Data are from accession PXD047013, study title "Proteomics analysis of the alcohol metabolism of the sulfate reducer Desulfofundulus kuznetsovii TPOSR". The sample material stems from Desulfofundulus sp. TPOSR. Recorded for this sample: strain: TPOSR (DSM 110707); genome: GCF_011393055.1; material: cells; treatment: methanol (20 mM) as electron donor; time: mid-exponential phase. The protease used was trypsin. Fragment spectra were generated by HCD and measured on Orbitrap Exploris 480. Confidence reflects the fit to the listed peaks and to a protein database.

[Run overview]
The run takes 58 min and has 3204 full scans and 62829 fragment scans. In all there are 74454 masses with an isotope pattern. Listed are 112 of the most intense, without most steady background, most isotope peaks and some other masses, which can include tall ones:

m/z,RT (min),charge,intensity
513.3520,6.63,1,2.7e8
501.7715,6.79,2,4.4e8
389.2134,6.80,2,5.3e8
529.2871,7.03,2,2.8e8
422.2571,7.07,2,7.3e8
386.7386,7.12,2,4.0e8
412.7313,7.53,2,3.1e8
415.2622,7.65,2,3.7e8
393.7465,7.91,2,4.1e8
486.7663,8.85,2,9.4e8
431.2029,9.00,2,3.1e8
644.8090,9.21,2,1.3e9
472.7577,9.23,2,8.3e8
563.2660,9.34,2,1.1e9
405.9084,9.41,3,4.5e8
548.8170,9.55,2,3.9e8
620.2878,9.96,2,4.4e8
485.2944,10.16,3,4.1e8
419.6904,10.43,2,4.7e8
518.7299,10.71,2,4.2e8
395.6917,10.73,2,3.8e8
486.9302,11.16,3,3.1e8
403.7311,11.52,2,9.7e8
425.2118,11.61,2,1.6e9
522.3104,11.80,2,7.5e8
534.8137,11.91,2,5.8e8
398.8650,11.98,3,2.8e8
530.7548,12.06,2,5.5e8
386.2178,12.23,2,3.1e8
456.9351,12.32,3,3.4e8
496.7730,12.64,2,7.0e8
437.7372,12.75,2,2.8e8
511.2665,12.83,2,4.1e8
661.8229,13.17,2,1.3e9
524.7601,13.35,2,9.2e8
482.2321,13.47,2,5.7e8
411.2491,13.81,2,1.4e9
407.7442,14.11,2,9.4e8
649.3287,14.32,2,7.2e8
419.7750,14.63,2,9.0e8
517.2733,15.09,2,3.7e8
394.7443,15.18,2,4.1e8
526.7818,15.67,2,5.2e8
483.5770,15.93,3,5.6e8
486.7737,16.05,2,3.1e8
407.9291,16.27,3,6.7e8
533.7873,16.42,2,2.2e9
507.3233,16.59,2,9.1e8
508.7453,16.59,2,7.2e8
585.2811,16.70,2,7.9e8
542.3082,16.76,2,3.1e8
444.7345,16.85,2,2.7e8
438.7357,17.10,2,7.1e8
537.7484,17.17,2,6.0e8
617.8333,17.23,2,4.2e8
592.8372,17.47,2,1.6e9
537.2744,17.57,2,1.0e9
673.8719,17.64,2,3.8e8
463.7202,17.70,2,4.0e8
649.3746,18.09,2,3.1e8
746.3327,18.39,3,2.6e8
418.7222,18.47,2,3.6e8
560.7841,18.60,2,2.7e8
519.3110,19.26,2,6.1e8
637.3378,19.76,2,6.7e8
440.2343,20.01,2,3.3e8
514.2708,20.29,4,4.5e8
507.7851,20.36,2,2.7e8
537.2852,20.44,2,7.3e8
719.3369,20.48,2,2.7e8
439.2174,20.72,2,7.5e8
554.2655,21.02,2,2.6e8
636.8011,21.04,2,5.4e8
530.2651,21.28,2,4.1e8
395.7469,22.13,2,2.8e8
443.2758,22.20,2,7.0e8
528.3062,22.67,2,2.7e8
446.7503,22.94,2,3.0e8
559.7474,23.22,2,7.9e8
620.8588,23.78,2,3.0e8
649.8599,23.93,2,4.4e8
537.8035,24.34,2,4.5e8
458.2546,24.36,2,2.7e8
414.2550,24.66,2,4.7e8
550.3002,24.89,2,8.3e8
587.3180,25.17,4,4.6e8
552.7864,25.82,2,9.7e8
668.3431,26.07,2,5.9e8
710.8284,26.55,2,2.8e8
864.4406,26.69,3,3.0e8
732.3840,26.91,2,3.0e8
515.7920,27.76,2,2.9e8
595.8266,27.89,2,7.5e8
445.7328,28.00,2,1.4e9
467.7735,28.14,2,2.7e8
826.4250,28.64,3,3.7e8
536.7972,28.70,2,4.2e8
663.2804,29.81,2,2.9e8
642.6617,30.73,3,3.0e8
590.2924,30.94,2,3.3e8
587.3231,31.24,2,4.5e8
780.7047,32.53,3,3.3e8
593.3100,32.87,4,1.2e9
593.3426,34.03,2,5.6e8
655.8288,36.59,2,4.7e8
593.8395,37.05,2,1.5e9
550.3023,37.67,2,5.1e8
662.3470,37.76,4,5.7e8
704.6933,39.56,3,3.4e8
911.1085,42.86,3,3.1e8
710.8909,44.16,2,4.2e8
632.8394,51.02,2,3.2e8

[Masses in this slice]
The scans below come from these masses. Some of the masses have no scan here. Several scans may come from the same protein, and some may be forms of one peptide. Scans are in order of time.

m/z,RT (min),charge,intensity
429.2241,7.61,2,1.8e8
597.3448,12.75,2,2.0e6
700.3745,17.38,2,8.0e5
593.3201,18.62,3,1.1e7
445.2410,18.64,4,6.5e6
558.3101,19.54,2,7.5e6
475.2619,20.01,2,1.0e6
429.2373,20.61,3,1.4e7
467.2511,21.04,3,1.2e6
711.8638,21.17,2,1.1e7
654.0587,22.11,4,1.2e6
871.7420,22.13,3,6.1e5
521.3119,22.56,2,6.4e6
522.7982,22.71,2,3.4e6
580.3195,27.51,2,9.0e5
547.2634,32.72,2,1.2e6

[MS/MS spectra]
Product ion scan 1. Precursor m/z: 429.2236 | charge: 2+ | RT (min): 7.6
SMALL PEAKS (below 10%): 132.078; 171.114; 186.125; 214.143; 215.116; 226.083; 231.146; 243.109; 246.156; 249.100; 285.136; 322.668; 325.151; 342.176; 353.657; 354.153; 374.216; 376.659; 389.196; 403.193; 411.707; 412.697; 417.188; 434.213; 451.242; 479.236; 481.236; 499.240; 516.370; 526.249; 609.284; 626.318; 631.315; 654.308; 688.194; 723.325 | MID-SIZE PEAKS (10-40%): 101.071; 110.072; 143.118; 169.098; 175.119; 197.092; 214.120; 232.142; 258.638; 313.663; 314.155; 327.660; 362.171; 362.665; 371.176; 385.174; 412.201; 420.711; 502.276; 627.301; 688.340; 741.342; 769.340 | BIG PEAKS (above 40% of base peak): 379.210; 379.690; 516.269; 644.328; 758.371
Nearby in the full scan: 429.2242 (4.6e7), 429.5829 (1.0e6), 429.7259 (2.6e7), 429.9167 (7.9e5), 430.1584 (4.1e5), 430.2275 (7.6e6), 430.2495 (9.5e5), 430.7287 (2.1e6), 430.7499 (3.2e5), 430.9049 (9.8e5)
Assignments: y1 +R 175.119 | y2 +G 232.142 | y3 +F 379.210 | y4 +H 516.269 | y4++ 258.638 | y5 +Q 644.328 | y5++ 322.668 | y6 +N 758.371 | y6++ 379.690 | b2 +VN 214.120 | b3 +Q 342.176 | b4 +H 479.236 | y2-NH3 215.116 | y4-NH3 499.240 | y5-NH3 627.301 | y5-NH3++ 314.155 | y6-NH3 741.342 | y6-NH3++ 371.176 | b2-NH3 197.092 | b3-NH3 325.151 | b5-NH3 609.284 | a2 186.125 | a4 451.242 | precursor-NH3++ 420.711 | NQ internal 243.109 | HF internal 285.136 | imm Q 101.071 | imm H 110.072
Hits: {"VNQHFGR": "very high"}

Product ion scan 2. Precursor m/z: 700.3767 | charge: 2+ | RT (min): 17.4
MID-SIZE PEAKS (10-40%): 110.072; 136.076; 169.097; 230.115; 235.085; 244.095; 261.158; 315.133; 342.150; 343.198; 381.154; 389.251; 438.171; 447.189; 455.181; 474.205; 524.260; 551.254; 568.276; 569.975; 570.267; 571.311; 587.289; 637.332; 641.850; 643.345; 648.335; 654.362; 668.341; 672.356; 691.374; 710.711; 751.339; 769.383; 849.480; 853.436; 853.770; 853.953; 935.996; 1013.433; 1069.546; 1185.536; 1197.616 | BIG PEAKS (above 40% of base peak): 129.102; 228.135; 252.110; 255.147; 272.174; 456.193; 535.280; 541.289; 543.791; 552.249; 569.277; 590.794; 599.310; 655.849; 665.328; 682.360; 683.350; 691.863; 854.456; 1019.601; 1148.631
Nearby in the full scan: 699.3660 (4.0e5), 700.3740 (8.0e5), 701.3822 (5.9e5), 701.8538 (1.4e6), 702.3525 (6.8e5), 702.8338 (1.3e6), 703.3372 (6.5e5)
Assignments: y2 +NK 261.158 | y3 +K 389.251 | y7 849.480 | y9 +GL 1019.601 | y10 +E 1148.631 | y11++ +H 643.345 | b2 +NH 252.110 | b3 +E 381.154 | b4 +G 438.171 | b5 +L 551.254 | b7 +AE 751.339 | y1-H2O 129.102 | b2-NH3 235.085 | precursor-H2O++ 691.374 | precursor-NH3++ 691.863 | imm H 110.072
Hits: {"NHEGLAELFKNK": "very high"}

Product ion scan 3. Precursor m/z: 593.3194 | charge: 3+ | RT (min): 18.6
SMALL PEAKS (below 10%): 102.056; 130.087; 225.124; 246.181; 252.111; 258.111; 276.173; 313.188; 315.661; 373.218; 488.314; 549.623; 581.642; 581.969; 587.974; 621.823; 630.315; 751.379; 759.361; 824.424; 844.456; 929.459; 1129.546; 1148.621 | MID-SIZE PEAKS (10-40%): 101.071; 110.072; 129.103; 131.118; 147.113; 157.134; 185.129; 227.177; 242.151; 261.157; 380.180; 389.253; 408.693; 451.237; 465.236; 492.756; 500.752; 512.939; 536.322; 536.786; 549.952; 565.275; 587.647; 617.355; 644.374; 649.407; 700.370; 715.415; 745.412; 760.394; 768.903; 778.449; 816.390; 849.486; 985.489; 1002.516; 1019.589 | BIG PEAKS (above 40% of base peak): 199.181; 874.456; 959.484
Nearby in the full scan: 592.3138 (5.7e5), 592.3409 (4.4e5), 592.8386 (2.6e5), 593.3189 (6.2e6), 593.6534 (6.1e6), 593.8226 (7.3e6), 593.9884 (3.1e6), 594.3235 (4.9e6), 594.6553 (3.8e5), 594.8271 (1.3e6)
Compared with scan 2, this peptide measures about 378.20 Da heavier. Recurring here: that scan's y2, y3, y7 and y9. Moved by the same mass: scan 2's b2 to 630.315 (b5 here), b3 to 759.361 (b6 here), b5 to 929.459 (b8 here), b7 to 1129.546 (b10 here).
Assignments: y1 +K 147.113 | y2 +N 261.157 | y3 +K 389.253 | y4 +F 536.322 | y5 +L 649.407 | y6 +E 778.449 | y7 +A 849.486 | y9 +GL 1019.589 | y12++ +NHE 700.370 | y13++ +H 768.903 | y13+++ 512.939 | b2 +LQ 242.151 | b5 +HNH 630.315 | b5++ 315.661 | b6 +E 759.361 | b6++ 380.180 | b7++ +G 408.693 | b8 +L 929.459 | b8++ 465.236 | b9++ +A 500.752 | b10 +E 1129.546 | b10++ 565.275 | b11++ +L 621.823 | y1-H2O 129.103 | y1-NH3 130.087 | y13-NH3++ 760.394 | y14-NH3++ 824.424 | b2-NH3 225.124 | precursor-NH3+++ 587.647 | LA-CO internal 157.134 | LA internal 185.129 | HN internal 252.111 | FK internal 276.173 | imm Q 101.071 | imm E 102.056 | imm H 110.072
Hits: {"LQHNHEGLAELFKNK": "very high"}

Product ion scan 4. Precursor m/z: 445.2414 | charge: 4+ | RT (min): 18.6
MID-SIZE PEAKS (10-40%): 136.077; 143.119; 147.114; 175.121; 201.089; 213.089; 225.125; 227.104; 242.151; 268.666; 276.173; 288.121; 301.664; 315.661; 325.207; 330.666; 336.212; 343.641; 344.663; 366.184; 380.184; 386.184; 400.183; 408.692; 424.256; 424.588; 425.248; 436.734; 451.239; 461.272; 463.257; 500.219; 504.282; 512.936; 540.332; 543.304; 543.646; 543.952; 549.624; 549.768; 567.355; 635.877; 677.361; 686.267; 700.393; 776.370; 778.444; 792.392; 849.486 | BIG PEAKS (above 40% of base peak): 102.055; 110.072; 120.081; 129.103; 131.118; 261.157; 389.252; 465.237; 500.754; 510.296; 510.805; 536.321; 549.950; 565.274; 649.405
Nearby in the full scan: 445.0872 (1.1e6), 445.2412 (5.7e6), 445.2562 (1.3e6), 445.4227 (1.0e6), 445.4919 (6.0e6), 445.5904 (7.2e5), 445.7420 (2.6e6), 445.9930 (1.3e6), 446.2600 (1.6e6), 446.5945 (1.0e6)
Same neutral mass as scan 3, at another charge and at about the same time. Shared peaks include scan 3's y1, y2, y3, y4, y5, y6, y7 and y13+++.
Assignments: y1 +K 147.114 | y2 +N 261.157 | y3 +K 389.252 | y4 +F 536.321 | y4++ 268.666 | y5 +L 649.405 | y5++ 325.207 | y6 +E 778.444 | y7 +A 849.486 | y7++ 425.248 | y9++ +GL 510.296 | y13+++ 512.936 | b2 +LQ 242.151 | b5++ +HNH 315.661 | b6++ +E 380.184 | b7++ +G 408.692 | b8++ +L 465.237 | b9++ +A 500.754 | b10++ +E 565.274 | y1-H2O 129.103 | b2-NH3 225.125 | b7-NH3++ 400.183 | AE internal 201.089 | FK internal 276.173 | imm E 102.055 | imm H 110.072 | imm F 120.081
Hits: {"LQHNHEGLAELFKNK": "very high"}

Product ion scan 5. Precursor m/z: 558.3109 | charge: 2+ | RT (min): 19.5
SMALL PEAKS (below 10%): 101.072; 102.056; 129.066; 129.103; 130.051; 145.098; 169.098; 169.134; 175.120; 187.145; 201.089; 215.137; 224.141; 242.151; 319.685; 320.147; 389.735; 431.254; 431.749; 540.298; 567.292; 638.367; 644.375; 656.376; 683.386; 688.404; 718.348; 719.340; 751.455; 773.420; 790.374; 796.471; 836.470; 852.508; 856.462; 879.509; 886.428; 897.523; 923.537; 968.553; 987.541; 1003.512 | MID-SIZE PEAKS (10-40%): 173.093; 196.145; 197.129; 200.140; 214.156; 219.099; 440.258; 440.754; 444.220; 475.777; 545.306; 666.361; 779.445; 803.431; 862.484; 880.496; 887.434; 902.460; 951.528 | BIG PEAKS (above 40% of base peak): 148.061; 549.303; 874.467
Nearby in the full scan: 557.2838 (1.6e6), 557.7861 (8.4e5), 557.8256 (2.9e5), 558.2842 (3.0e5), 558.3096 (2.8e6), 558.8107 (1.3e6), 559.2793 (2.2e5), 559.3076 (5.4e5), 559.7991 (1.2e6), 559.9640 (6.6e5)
Assignments: y1 +E 148.061 | y2 +A 219.099 | y3 +T 320.147 | y6 +RVL 688.404 | y7 +D 803.431 | y8 +A 874.467 | b2 +QI 242.151 | b6 683.386 | b7 +L 796.471 | b8 +T 897.523 | b9 +A 968.553 | y1-H2O 130.051 | y2-H2O 201.089 | y8-H2O 856.462 | b2-H2O 224.141 | b5-NH3 567.292 | b6-NH3 666.361 | b7-NH3 779.445 | b7-H2O++ 389.735 | b8-H2O 879.509 | b8-NH3 880.496 | b8-H2O++ 440.258 | b8-NH3++ 440.754 | b9-NH3 951.528 | b9-H2O++ 475.777 | a1 101.072 | a2 214.156 | precursor-H2O++ 549.303 | TA-CO internal 145.098 | TA internal 173.093 | imm E 102.056
Hits: {"QIADRVLTAE": "very high"}

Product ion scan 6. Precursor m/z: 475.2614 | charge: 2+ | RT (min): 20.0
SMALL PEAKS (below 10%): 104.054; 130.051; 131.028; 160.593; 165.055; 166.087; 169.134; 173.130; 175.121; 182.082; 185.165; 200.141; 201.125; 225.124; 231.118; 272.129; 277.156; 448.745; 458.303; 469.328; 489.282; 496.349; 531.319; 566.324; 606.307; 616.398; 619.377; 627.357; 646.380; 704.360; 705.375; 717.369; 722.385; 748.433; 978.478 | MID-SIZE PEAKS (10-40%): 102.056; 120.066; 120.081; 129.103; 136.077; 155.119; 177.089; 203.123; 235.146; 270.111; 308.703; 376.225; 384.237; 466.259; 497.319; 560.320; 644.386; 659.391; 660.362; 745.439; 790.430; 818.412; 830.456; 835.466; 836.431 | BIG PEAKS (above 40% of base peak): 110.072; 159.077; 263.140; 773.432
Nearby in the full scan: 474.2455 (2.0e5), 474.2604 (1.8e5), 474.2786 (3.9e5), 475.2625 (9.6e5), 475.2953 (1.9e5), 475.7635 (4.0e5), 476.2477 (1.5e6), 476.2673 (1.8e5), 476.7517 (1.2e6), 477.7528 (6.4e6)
Assignments: y1 +T 120.066 | y2 +G 177.089 | y6 722.385 | y7 +N 836.431 | b3 +INR 384.237 | b4 +I 497.319 | b5 +F 644.386 | b6 +E 773.432 | b7 +G 830.456 | y1-H2O 102.056 | y2-H2O 159.077 | y7-H2O 818.412 | b5-NH3 627.357 | a2 200.141 | a4 469.328 | a5 616.398 | a6 745.439 | precursor-H2O++ 466.259 | imm F 120.081
Hits: {"INRIFEGT": "very high"}

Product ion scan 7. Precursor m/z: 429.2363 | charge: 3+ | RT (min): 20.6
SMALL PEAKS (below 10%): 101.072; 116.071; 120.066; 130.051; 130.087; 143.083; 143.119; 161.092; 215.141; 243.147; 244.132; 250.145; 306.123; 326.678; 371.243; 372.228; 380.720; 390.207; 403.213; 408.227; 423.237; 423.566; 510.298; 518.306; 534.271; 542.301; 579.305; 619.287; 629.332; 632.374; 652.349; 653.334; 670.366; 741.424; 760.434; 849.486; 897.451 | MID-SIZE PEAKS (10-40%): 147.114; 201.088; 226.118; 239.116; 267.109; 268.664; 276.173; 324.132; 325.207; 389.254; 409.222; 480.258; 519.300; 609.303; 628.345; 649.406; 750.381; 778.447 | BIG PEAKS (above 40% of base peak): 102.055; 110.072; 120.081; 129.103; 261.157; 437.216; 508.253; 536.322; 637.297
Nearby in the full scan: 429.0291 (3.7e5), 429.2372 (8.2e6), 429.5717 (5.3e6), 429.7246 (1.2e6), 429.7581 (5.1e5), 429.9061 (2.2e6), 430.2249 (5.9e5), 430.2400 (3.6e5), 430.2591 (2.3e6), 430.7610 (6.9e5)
Relative to scan 2, the neutral mass is about 114.05 Da lighter. Recurring here: scan 2's y2, y3 and y7. Shifted by that mass: scan 2's b3 to 267.109 (b2 here), b7 to 637.297 (b6 here).
Assignments: y1 +K 147.114 | y2 +N 261.157 | y3 +K 389.254 | y4 +F 536.322 | y4++ 268.664 | y5 +L 649.406 | y5++ 325.207 | y6 +E 778.447 | y7 +A 849.486 | y9++ +GL 510.298 | b2 +HE 267.109 | b3 +G 324.132 | b4 +L 437.216 | b5 +A 508.253 | b6 +E 637.297 | b7 +L 750.381 | b8 +F 897.451 | y1-H2O 129.103 | y1-NH3 130.087 | y2-H2O 243.147 | y2-NH3 244.132 | y3-H2O 371.243 | y3-NH3 372.228 | y4-NH3 519.300 | y5-NH3 632.374 | y6-H2O 760.434 | y6-H2O++ 380.720 | b3-H2O 306.123 | b6-H2O 619.287 | a2 239.116 | a4 409.222 | a5 480.258 | a6 609.303 | precursor-H2O+++ 423.237 | AE internal 201.088 | FK internal 276.173 | ELF internal 390.207 | imm E 102.055 | imm H 110.072 | imm F 120.081
Hits: {"HEGLAELFKNK": "very high"}

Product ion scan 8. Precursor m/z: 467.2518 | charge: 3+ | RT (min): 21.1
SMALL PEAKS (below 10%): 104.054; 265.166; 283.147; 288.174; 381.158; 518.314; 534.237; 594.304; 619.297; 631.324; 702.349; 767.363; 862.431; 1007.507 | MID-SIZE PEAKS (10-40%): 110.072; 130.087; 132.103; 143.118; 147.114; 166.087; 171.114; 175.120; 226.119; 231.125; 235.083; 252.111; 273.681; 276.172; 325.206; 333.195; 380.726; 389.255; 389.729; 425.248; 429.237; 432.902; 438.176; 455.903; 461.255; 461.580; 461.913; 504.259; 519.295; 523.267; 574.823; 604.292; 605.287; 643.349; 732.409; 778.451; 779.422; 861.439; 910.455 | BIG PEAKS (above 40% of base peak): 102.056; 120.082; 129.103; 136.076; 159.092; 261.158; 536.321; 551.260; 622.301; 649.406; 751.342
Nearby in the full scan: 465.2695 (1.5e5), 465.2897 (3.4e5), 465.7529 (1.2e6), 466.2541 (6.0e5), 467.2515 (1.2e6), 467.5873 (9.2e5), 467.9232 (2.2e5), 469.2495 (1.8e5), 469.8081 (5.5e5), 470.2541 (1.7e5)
Same neutral mass as scan 2, at another charge, but 4 min later. The peaks in common include scan 2's b2, b3, b4, b5, b7, y2, y3 and y11++.
Assignments: y1 +K 147.114 | y2 +N 261.158 | y3 +K 389.255 | y4 +F 536.321 | y5 +L 649.406 | y5++ 325.206 | y6 +E 778.451 | y6++ 389.729 | y7++ +A 425.248 | y10++ +EGL 574.823 | y11++ +H 643.349 | y11+++ 429.237 | b2 +NH 252.111 | b3 +E 381.158 | b4 +G 438.176 | b5 +L 551.260 | b6 +A 622.301 | b7 +E 751.342 | y1-H2O 129.103 | y1-NH3 130.087 | y4-H2O 518.314 | y4-NH3 519.295 | y6-H2O++ 380.726 | b2-NH3 235.083 | b5-NH3 534.237 | b6-H2O 604.292 | a5 523.267 | a6 594.304 | precursor-NH3+++ 461.580 | GL-CO internal 143.118 | GL internal 171.114 | FK internal 276.172 | imm E 102.056 | imm H 110.072 | imm F 120.082
Hits: {"NHEGLAELFKNK": "very high"}

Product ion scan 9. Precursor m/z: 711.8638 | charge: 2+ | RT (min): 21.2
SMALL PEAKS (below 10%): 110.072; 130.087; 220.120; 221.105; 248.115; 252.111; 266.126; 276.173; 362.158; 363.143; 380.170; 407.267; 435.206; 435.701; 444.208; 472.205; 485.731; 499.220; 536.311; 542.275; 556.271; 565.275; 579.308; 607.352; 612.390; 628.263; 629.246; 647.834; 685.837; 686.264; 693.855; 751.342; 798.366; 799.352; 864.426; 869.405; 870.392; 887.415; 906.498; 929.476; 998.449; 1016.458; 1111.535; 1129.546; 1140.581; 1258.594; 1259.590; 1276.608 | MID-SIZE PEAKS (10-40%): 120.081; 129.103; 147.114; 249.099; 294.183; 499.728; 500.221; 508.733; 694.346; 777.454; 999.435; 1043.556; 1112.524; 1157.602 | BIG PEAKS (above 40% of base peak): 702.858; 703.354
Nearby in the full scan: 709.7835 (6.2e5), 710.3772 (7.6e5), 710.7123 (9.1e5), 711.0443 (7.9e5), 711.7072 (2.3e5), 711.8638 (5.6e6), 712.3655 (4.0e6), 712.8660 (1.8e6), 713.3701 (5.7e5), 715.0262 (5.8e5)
Against scan 3, this peptide measures about 355.22 Da lighter. Recurring here: scan 3's y1. Moved by the same mass, divided by the ion's charge: that scan's b11++ to 444.208 (b8++ here), y5 to 294.183 (y2 here).
Assignments: y1 +K 147.114 | y2 +F 294.183 | y3 +L 407.267 | y4 +E 536.311 | y5 +A 607.352 | y7 +GL 777.454 | y8 +E 906.498 | y9 +H 1043.556 | y10 +N 1157.602 | y10++ 579.308 | y11++ +H 647.834 | b2 +QH 266.126 | b3 +N 380.170 | b8 887.415 | b8++ 444.208 | b9 +E 1016.458 | b9++ 508.733 | b10 +L 1129.546 | b10++ 565.275 | b11 +F 1276.608 | y1-H2O 129.103 | y1-NH3 130.087 | y2-H2O 276.173 | y10-NH3 1140.581 | b2-H2O 248.115 | b2-NH3 249.099 | b3-H2O 362.158 | b3-NH3 363.143 | b4-H2O 499.220 | b5-H2O 628.263 | b5-NH3 629.246 | b6-NH3 686.264 | b7-H2O 798.366 | b7-NH3 799.352 | b8-H2O 869.405 | b8-NH3 870.392 | b8-H2O++ 435.206 | b8-NH3++ 435.701 | b9-H2O 998.449 | b9-NH3 999.435 | b9-H2O++ 499.728 | b9-NH3++ 500.221 | b10-H2O 1111.535 | b10-NH3 1112.524 | b10-H2O++ 556.271 | b11-H2O 1258.594 | b11-NH3 1259.590 | precursor-H2O++ 702.858 | precursor-NH3++ 703.354 | HN internal 252.111 | imm H 110.072 | imm F 120.081
Hits: {"QHNHEGLAELFK": "very high"}

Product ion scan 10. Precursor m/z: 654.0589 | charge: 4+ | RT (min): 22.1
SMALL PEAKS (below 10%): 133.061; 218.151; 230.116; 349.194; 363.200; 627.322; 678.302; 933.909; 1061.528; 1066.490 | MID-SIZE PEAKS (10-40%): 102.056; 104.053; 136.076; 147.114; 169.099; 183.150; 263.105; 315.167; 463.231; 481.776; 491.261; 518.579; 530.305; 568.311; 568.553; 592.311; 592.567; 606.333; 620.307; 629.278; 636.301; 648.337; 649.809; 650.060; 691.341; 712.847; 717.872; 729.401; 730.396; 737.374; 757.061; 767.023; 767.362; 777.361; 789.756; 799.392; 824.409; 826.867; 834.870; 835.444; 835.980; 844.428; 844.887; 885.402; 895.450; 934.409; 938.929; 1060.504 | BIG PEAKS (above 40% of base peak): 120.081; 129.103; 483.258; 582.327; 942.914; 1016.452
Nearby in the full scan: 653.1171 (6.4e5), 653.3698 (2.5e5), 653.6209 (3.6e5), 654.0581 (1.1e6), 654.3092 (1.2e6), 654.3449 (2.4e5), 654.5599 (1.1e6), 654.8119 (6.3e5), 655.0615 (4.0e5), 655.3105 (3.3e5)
Assignments: y1 +K 147.114 | y2 +A 218.151 | y3 +M 349.194 | y5 +EK 606.333 | y6 +M 737.374 | y7 +S 824.409 | y8++ +T 463.231 | y20+++ 767.023 | b3 +KGE 315.167 | b15++ 844.887 | b17++ +TS 938.929 | y1-H2O 129.103 | b2-NH3 169.099 | b13-H2O++ 712.847 | precursor-NH3++++ 649.809 | imm E 102.056 | imm M 104.053 | imm F 120.081 | precursor-NH3++++ iso1 650.060 | y20+++ iso1 767.362
Hits: {"KGEPVVFDTDEQPMDTSMEKMAK": "high"}

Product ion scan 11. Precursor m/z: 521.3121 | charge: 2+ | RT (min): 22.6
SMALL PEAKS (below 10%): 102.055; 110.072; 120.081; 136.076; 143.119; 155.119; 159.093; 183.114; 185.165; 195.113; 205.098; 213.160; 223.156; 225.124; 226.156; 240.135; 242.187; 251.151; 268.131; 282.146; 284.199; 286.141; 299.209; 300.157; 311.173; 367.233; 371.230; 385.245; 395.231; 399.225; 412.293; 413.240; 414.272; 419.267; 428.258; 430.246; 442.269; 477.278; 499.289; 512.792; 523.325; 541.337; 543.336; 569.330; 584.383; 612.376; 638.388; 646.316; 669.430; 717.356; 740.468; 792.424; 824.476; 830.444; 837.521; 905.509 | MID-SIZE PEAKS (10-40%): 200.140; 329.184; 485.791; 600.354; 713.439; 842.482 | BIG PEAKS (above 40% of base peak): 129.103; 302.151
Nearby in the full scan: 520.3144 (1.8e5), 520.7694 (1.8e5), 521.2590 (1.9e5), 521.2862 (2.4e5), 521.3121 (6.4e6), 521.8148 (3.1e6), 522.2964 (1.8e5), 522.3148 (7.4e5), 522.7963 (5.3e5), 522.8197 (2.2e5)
Assignments: y1 +W 205.098 | y2 +P 302.151 | y3 +K 430.246 | y4 +L 543.336 | y5 +G 600.354 | y6 +L 713.439 | y7 +E 842.482 | y8++ +K 485.791 | b2 +AK 200.140 | b3 +E 329.184 | b4 +L 442.269 | b5 +G 499.289 | b6 +L 612.376 | b7 +K 740.468 | b8 +P 837.521 | b8++ 419.267 | y7-H2O 824.476 | y8-NH3++ 477.278 | b2-NH3 183.114 | b3-H2O 311.173 | a4 414.272 | a6 584.383 | precursor-NH3++ 512.792 | KP internal 226.156 | LK internal 242.187 | ELG-H2O internal 282.146 | LGL internal 284.199 | GLK internal 299.209 | ELG internal 300.157 | KEL internal 371.230 | LGLK internal 412.293 | ELGL internal 413.240 | imm E 102.055 | imm W 159.093
Hits: {"AKELGLKPW": "very high"}

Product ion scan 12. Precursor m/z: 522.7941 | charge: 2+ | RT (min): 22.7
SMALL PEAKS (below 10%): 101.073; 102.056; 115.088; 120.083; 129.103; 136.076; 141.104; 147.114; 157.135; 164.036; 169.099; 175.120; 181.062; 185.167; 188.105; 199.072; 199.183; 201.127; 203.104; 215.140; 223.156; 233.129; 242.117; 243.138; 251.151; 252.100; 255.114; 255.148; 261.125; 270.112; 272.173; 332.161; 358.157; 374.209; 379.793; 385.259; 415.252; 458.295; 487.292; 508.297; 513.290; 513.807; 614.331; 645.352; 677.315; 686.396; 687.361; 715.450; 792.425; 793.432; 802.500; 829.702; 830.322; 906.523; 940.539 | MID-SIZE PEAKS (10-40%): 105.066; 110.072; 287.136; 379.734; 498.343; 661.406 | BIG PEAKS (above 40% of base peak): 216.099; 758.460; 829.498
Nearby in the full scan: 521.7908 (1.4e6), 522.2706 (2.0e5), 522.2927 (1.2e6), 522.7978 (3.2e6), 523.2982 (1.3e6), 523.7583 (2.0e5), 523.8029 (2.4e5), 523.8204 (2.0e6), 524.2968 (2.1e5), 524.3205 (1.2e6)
Assignments: y1 +R 175.120 | y2 +P 272.173 | y3 +L 385.259 | y4 +I 498.343 | y5 +Y 661.406 | y6 +P 758.460 | y6++ 379.734 | y7 +A 829.498 | y7++ 415.252 | b2 +SQ 216.099 | b3 +A 287.136 | y2-NH3 255.148 | y8-NH3 940.539 | b2-NH3 199.072 | b3-NH3 270.112 | a2 188.105 | AP-CO internal 141.104 | AP internal 169.099 | PY-CO internal 233.129 | PY internal 261.125 | APY internal 332.161 | PYI internal 374.209 | PYIL internal 487.292 | imm Q 101.073 | imm Y 136.076
Hits: {"SQAPYILPR": "high"}

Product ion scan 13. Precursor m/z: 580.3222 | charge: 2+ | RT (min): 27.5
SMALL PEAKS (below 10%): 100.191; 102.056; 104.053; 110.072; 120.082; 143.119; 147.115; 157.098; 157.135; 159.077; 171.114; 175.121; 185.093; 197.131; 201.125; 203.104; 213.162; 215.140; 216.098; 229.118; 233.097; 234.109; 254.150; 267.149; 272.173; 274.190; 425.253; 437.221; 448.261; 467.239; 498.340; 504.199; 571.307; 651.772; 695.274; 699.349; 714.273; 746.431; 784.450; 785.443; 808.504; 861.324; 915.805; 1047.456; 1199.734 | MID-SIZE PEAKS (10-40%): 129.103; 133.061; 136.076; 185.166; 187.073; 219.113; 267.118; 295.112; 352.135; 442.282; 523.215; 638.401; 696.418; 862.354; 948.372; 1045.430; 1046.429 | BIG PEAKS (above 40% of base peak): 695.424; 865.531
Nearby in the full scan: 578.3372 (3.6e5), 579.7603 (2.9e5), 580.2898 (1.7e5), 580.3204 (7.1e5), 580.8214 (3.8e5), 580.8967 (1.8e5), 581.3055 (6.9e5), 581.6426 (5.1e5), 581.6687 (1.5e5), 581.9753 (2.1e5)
Assignments: y1 +R 175.121 | y2 +V 274.190 | y4 +PA 442.282 | y6 +PV 638.401 | y7 +G 695.424 | y8 +I 808.504 | y9 +G 865.531 | b2 +YM 295.112 | b3 +G 352.135 | y4-NH3 425.253 | a2 267.118 | precursor-H2O++ 571.307 | GI-CO internal 143.119 | GI internal 171.114 | PV internal 197.131 | GPV internal 254.150 | imm M 104.053 | imm Y 136.076
Hits: {"YMGIGPVPAVR": "very high"}

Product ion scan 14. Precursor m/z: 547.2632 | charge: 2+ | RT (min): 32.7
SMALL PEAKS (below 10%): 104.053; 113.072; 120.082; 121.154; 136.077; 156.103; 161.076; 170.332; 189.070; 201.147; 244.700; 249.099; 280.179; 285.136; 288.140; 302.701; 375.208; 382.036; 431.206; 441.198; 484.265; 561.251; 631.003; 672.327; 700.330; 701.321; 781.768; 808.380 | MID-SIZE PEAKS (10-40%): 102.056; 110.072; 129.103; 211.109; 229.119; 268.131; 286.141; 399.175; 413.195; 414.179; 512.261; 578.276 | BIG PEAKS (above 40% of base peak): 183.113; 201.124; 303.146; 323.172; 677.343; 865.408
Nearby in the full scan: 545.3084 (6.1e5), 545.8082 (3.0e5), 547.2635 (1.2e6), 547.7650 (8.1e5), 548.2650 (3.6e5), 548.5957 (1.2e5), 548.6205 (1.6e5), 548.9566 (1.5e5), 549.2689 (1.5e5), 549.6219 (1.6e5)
Assignments: y2 +HF 303.146 | y3 +Q 431.206 | y4 +F 578.276 | y5 +V 677.343 | y6 +M 808.380 | y7 +G 865.408 | b2 +EV 229.119 | b3 +G 286.141 | y2-H2O 285.136 | y3-H2O 413.195 | y3-NH3 414.179 | y4-NH3 561.251 | b2-H2O 211.109 | b3-H2O 268.131 | b4-H2O 399.175 | a1 102.056 | a2 201.124 | GM-CO internal 161.076 | GM internal 189.070 | VGM internal 288.140 | VFQH internal 512.261 | imm M 104.053 | imm H 110.072 | imm F 120.082
Hits: {"EVGMVFQHF": "very high"}

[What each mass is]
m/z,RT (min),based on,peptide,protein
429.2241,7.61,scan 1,VNQHFGR,Diguanylate cyclase (A0A6N7IUS0)
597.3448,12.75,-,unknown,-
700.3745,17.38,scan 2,NHEGLAELFKNK,Diguanylate cyclase (A0A6N7IUS0)
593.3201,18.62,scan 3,LQHNHEGLAELFKNK,Diguanylate cyclase (A0A6N7IUS0)
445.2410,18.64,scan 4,LQHNHEGLAELFKNK,Diguanylate cyclase (A0A6N7IUS0)
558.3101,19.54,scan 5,QIADRVLTAE,Acyl-CoA dehydrogenase (A0A1M6GSH8)
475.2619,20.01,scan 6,INRIFEGT,Acyl-CoA dehydrogenase (A0A1M6GSH8)
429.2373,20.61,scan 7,HEGLAELFKNK,Diguanylate cyclase (A0A6N7IUS0)
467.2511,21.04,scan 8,NHEGLAELFKNK,Diguanylate cyclase (A0A6N7IUS0)
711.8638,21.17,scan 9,QHNHEGLAELFK,Diguanylate cyclase (A0A6N7IUS0)
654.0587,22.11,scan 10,KGEPVVFDTDEQPMDTSMEKMAK,Acetyl-CoA acetyltransferase (A0A1M6KEG7)
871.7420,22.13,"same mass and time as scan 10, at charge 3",KGEPVVFDTDEQPMDTSMEKMAK,Acetyl-CoA acetyltransferase (A0A1M6KEG7)
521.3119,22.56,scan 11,AKELGLKPW,Acetyl-CoA acetyltransferase (A0A1M6KEG7)
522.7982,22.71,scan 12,SQAPYILPR,Acetyl-CoA acetyltransferase (A0A1M6KEG7)
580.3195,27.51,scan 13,YMGIGPVPAVR,Acetyl-CoA acetyltransferase (A0A1M6KEG7)
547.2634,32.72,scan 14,EVGMVFQHF,"Amino acid ABC transporter ATP-binding protein, PAAT family (TC 3.A.1.3.-) (A0A1M6M7Z5)"

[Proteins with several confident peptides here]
- Scans 1, 2, 3, 4, 7, 8 and 9: 5 peptides of Diguanylate cyclase (GFC01_16700, A0A6N7IUS0, Desulfofundulus thermobenzoicus). These scans cover residues 12-18 and 43-57 of its 119 residues.
- Scans 5 and 6: 2 peptides of Acyl-CoA dehydrogenase (SAMN02745219_01816, A0A1M6GSH8, Desulfofundulus thermosubterraneus). These scans cover residues 389-396 and 571-580 of its 584 residues.
- Scans 10, 11, 12 and 13: 4 peptides of Acetyl-CoA acetyltransferase (SAMN02745219_02855, A0A1M6KEG7, Desulfofundulus thermosubterraneus). These scans cover residues 81-89, 173-195, 229-237 and 252-262 of its 357 residues.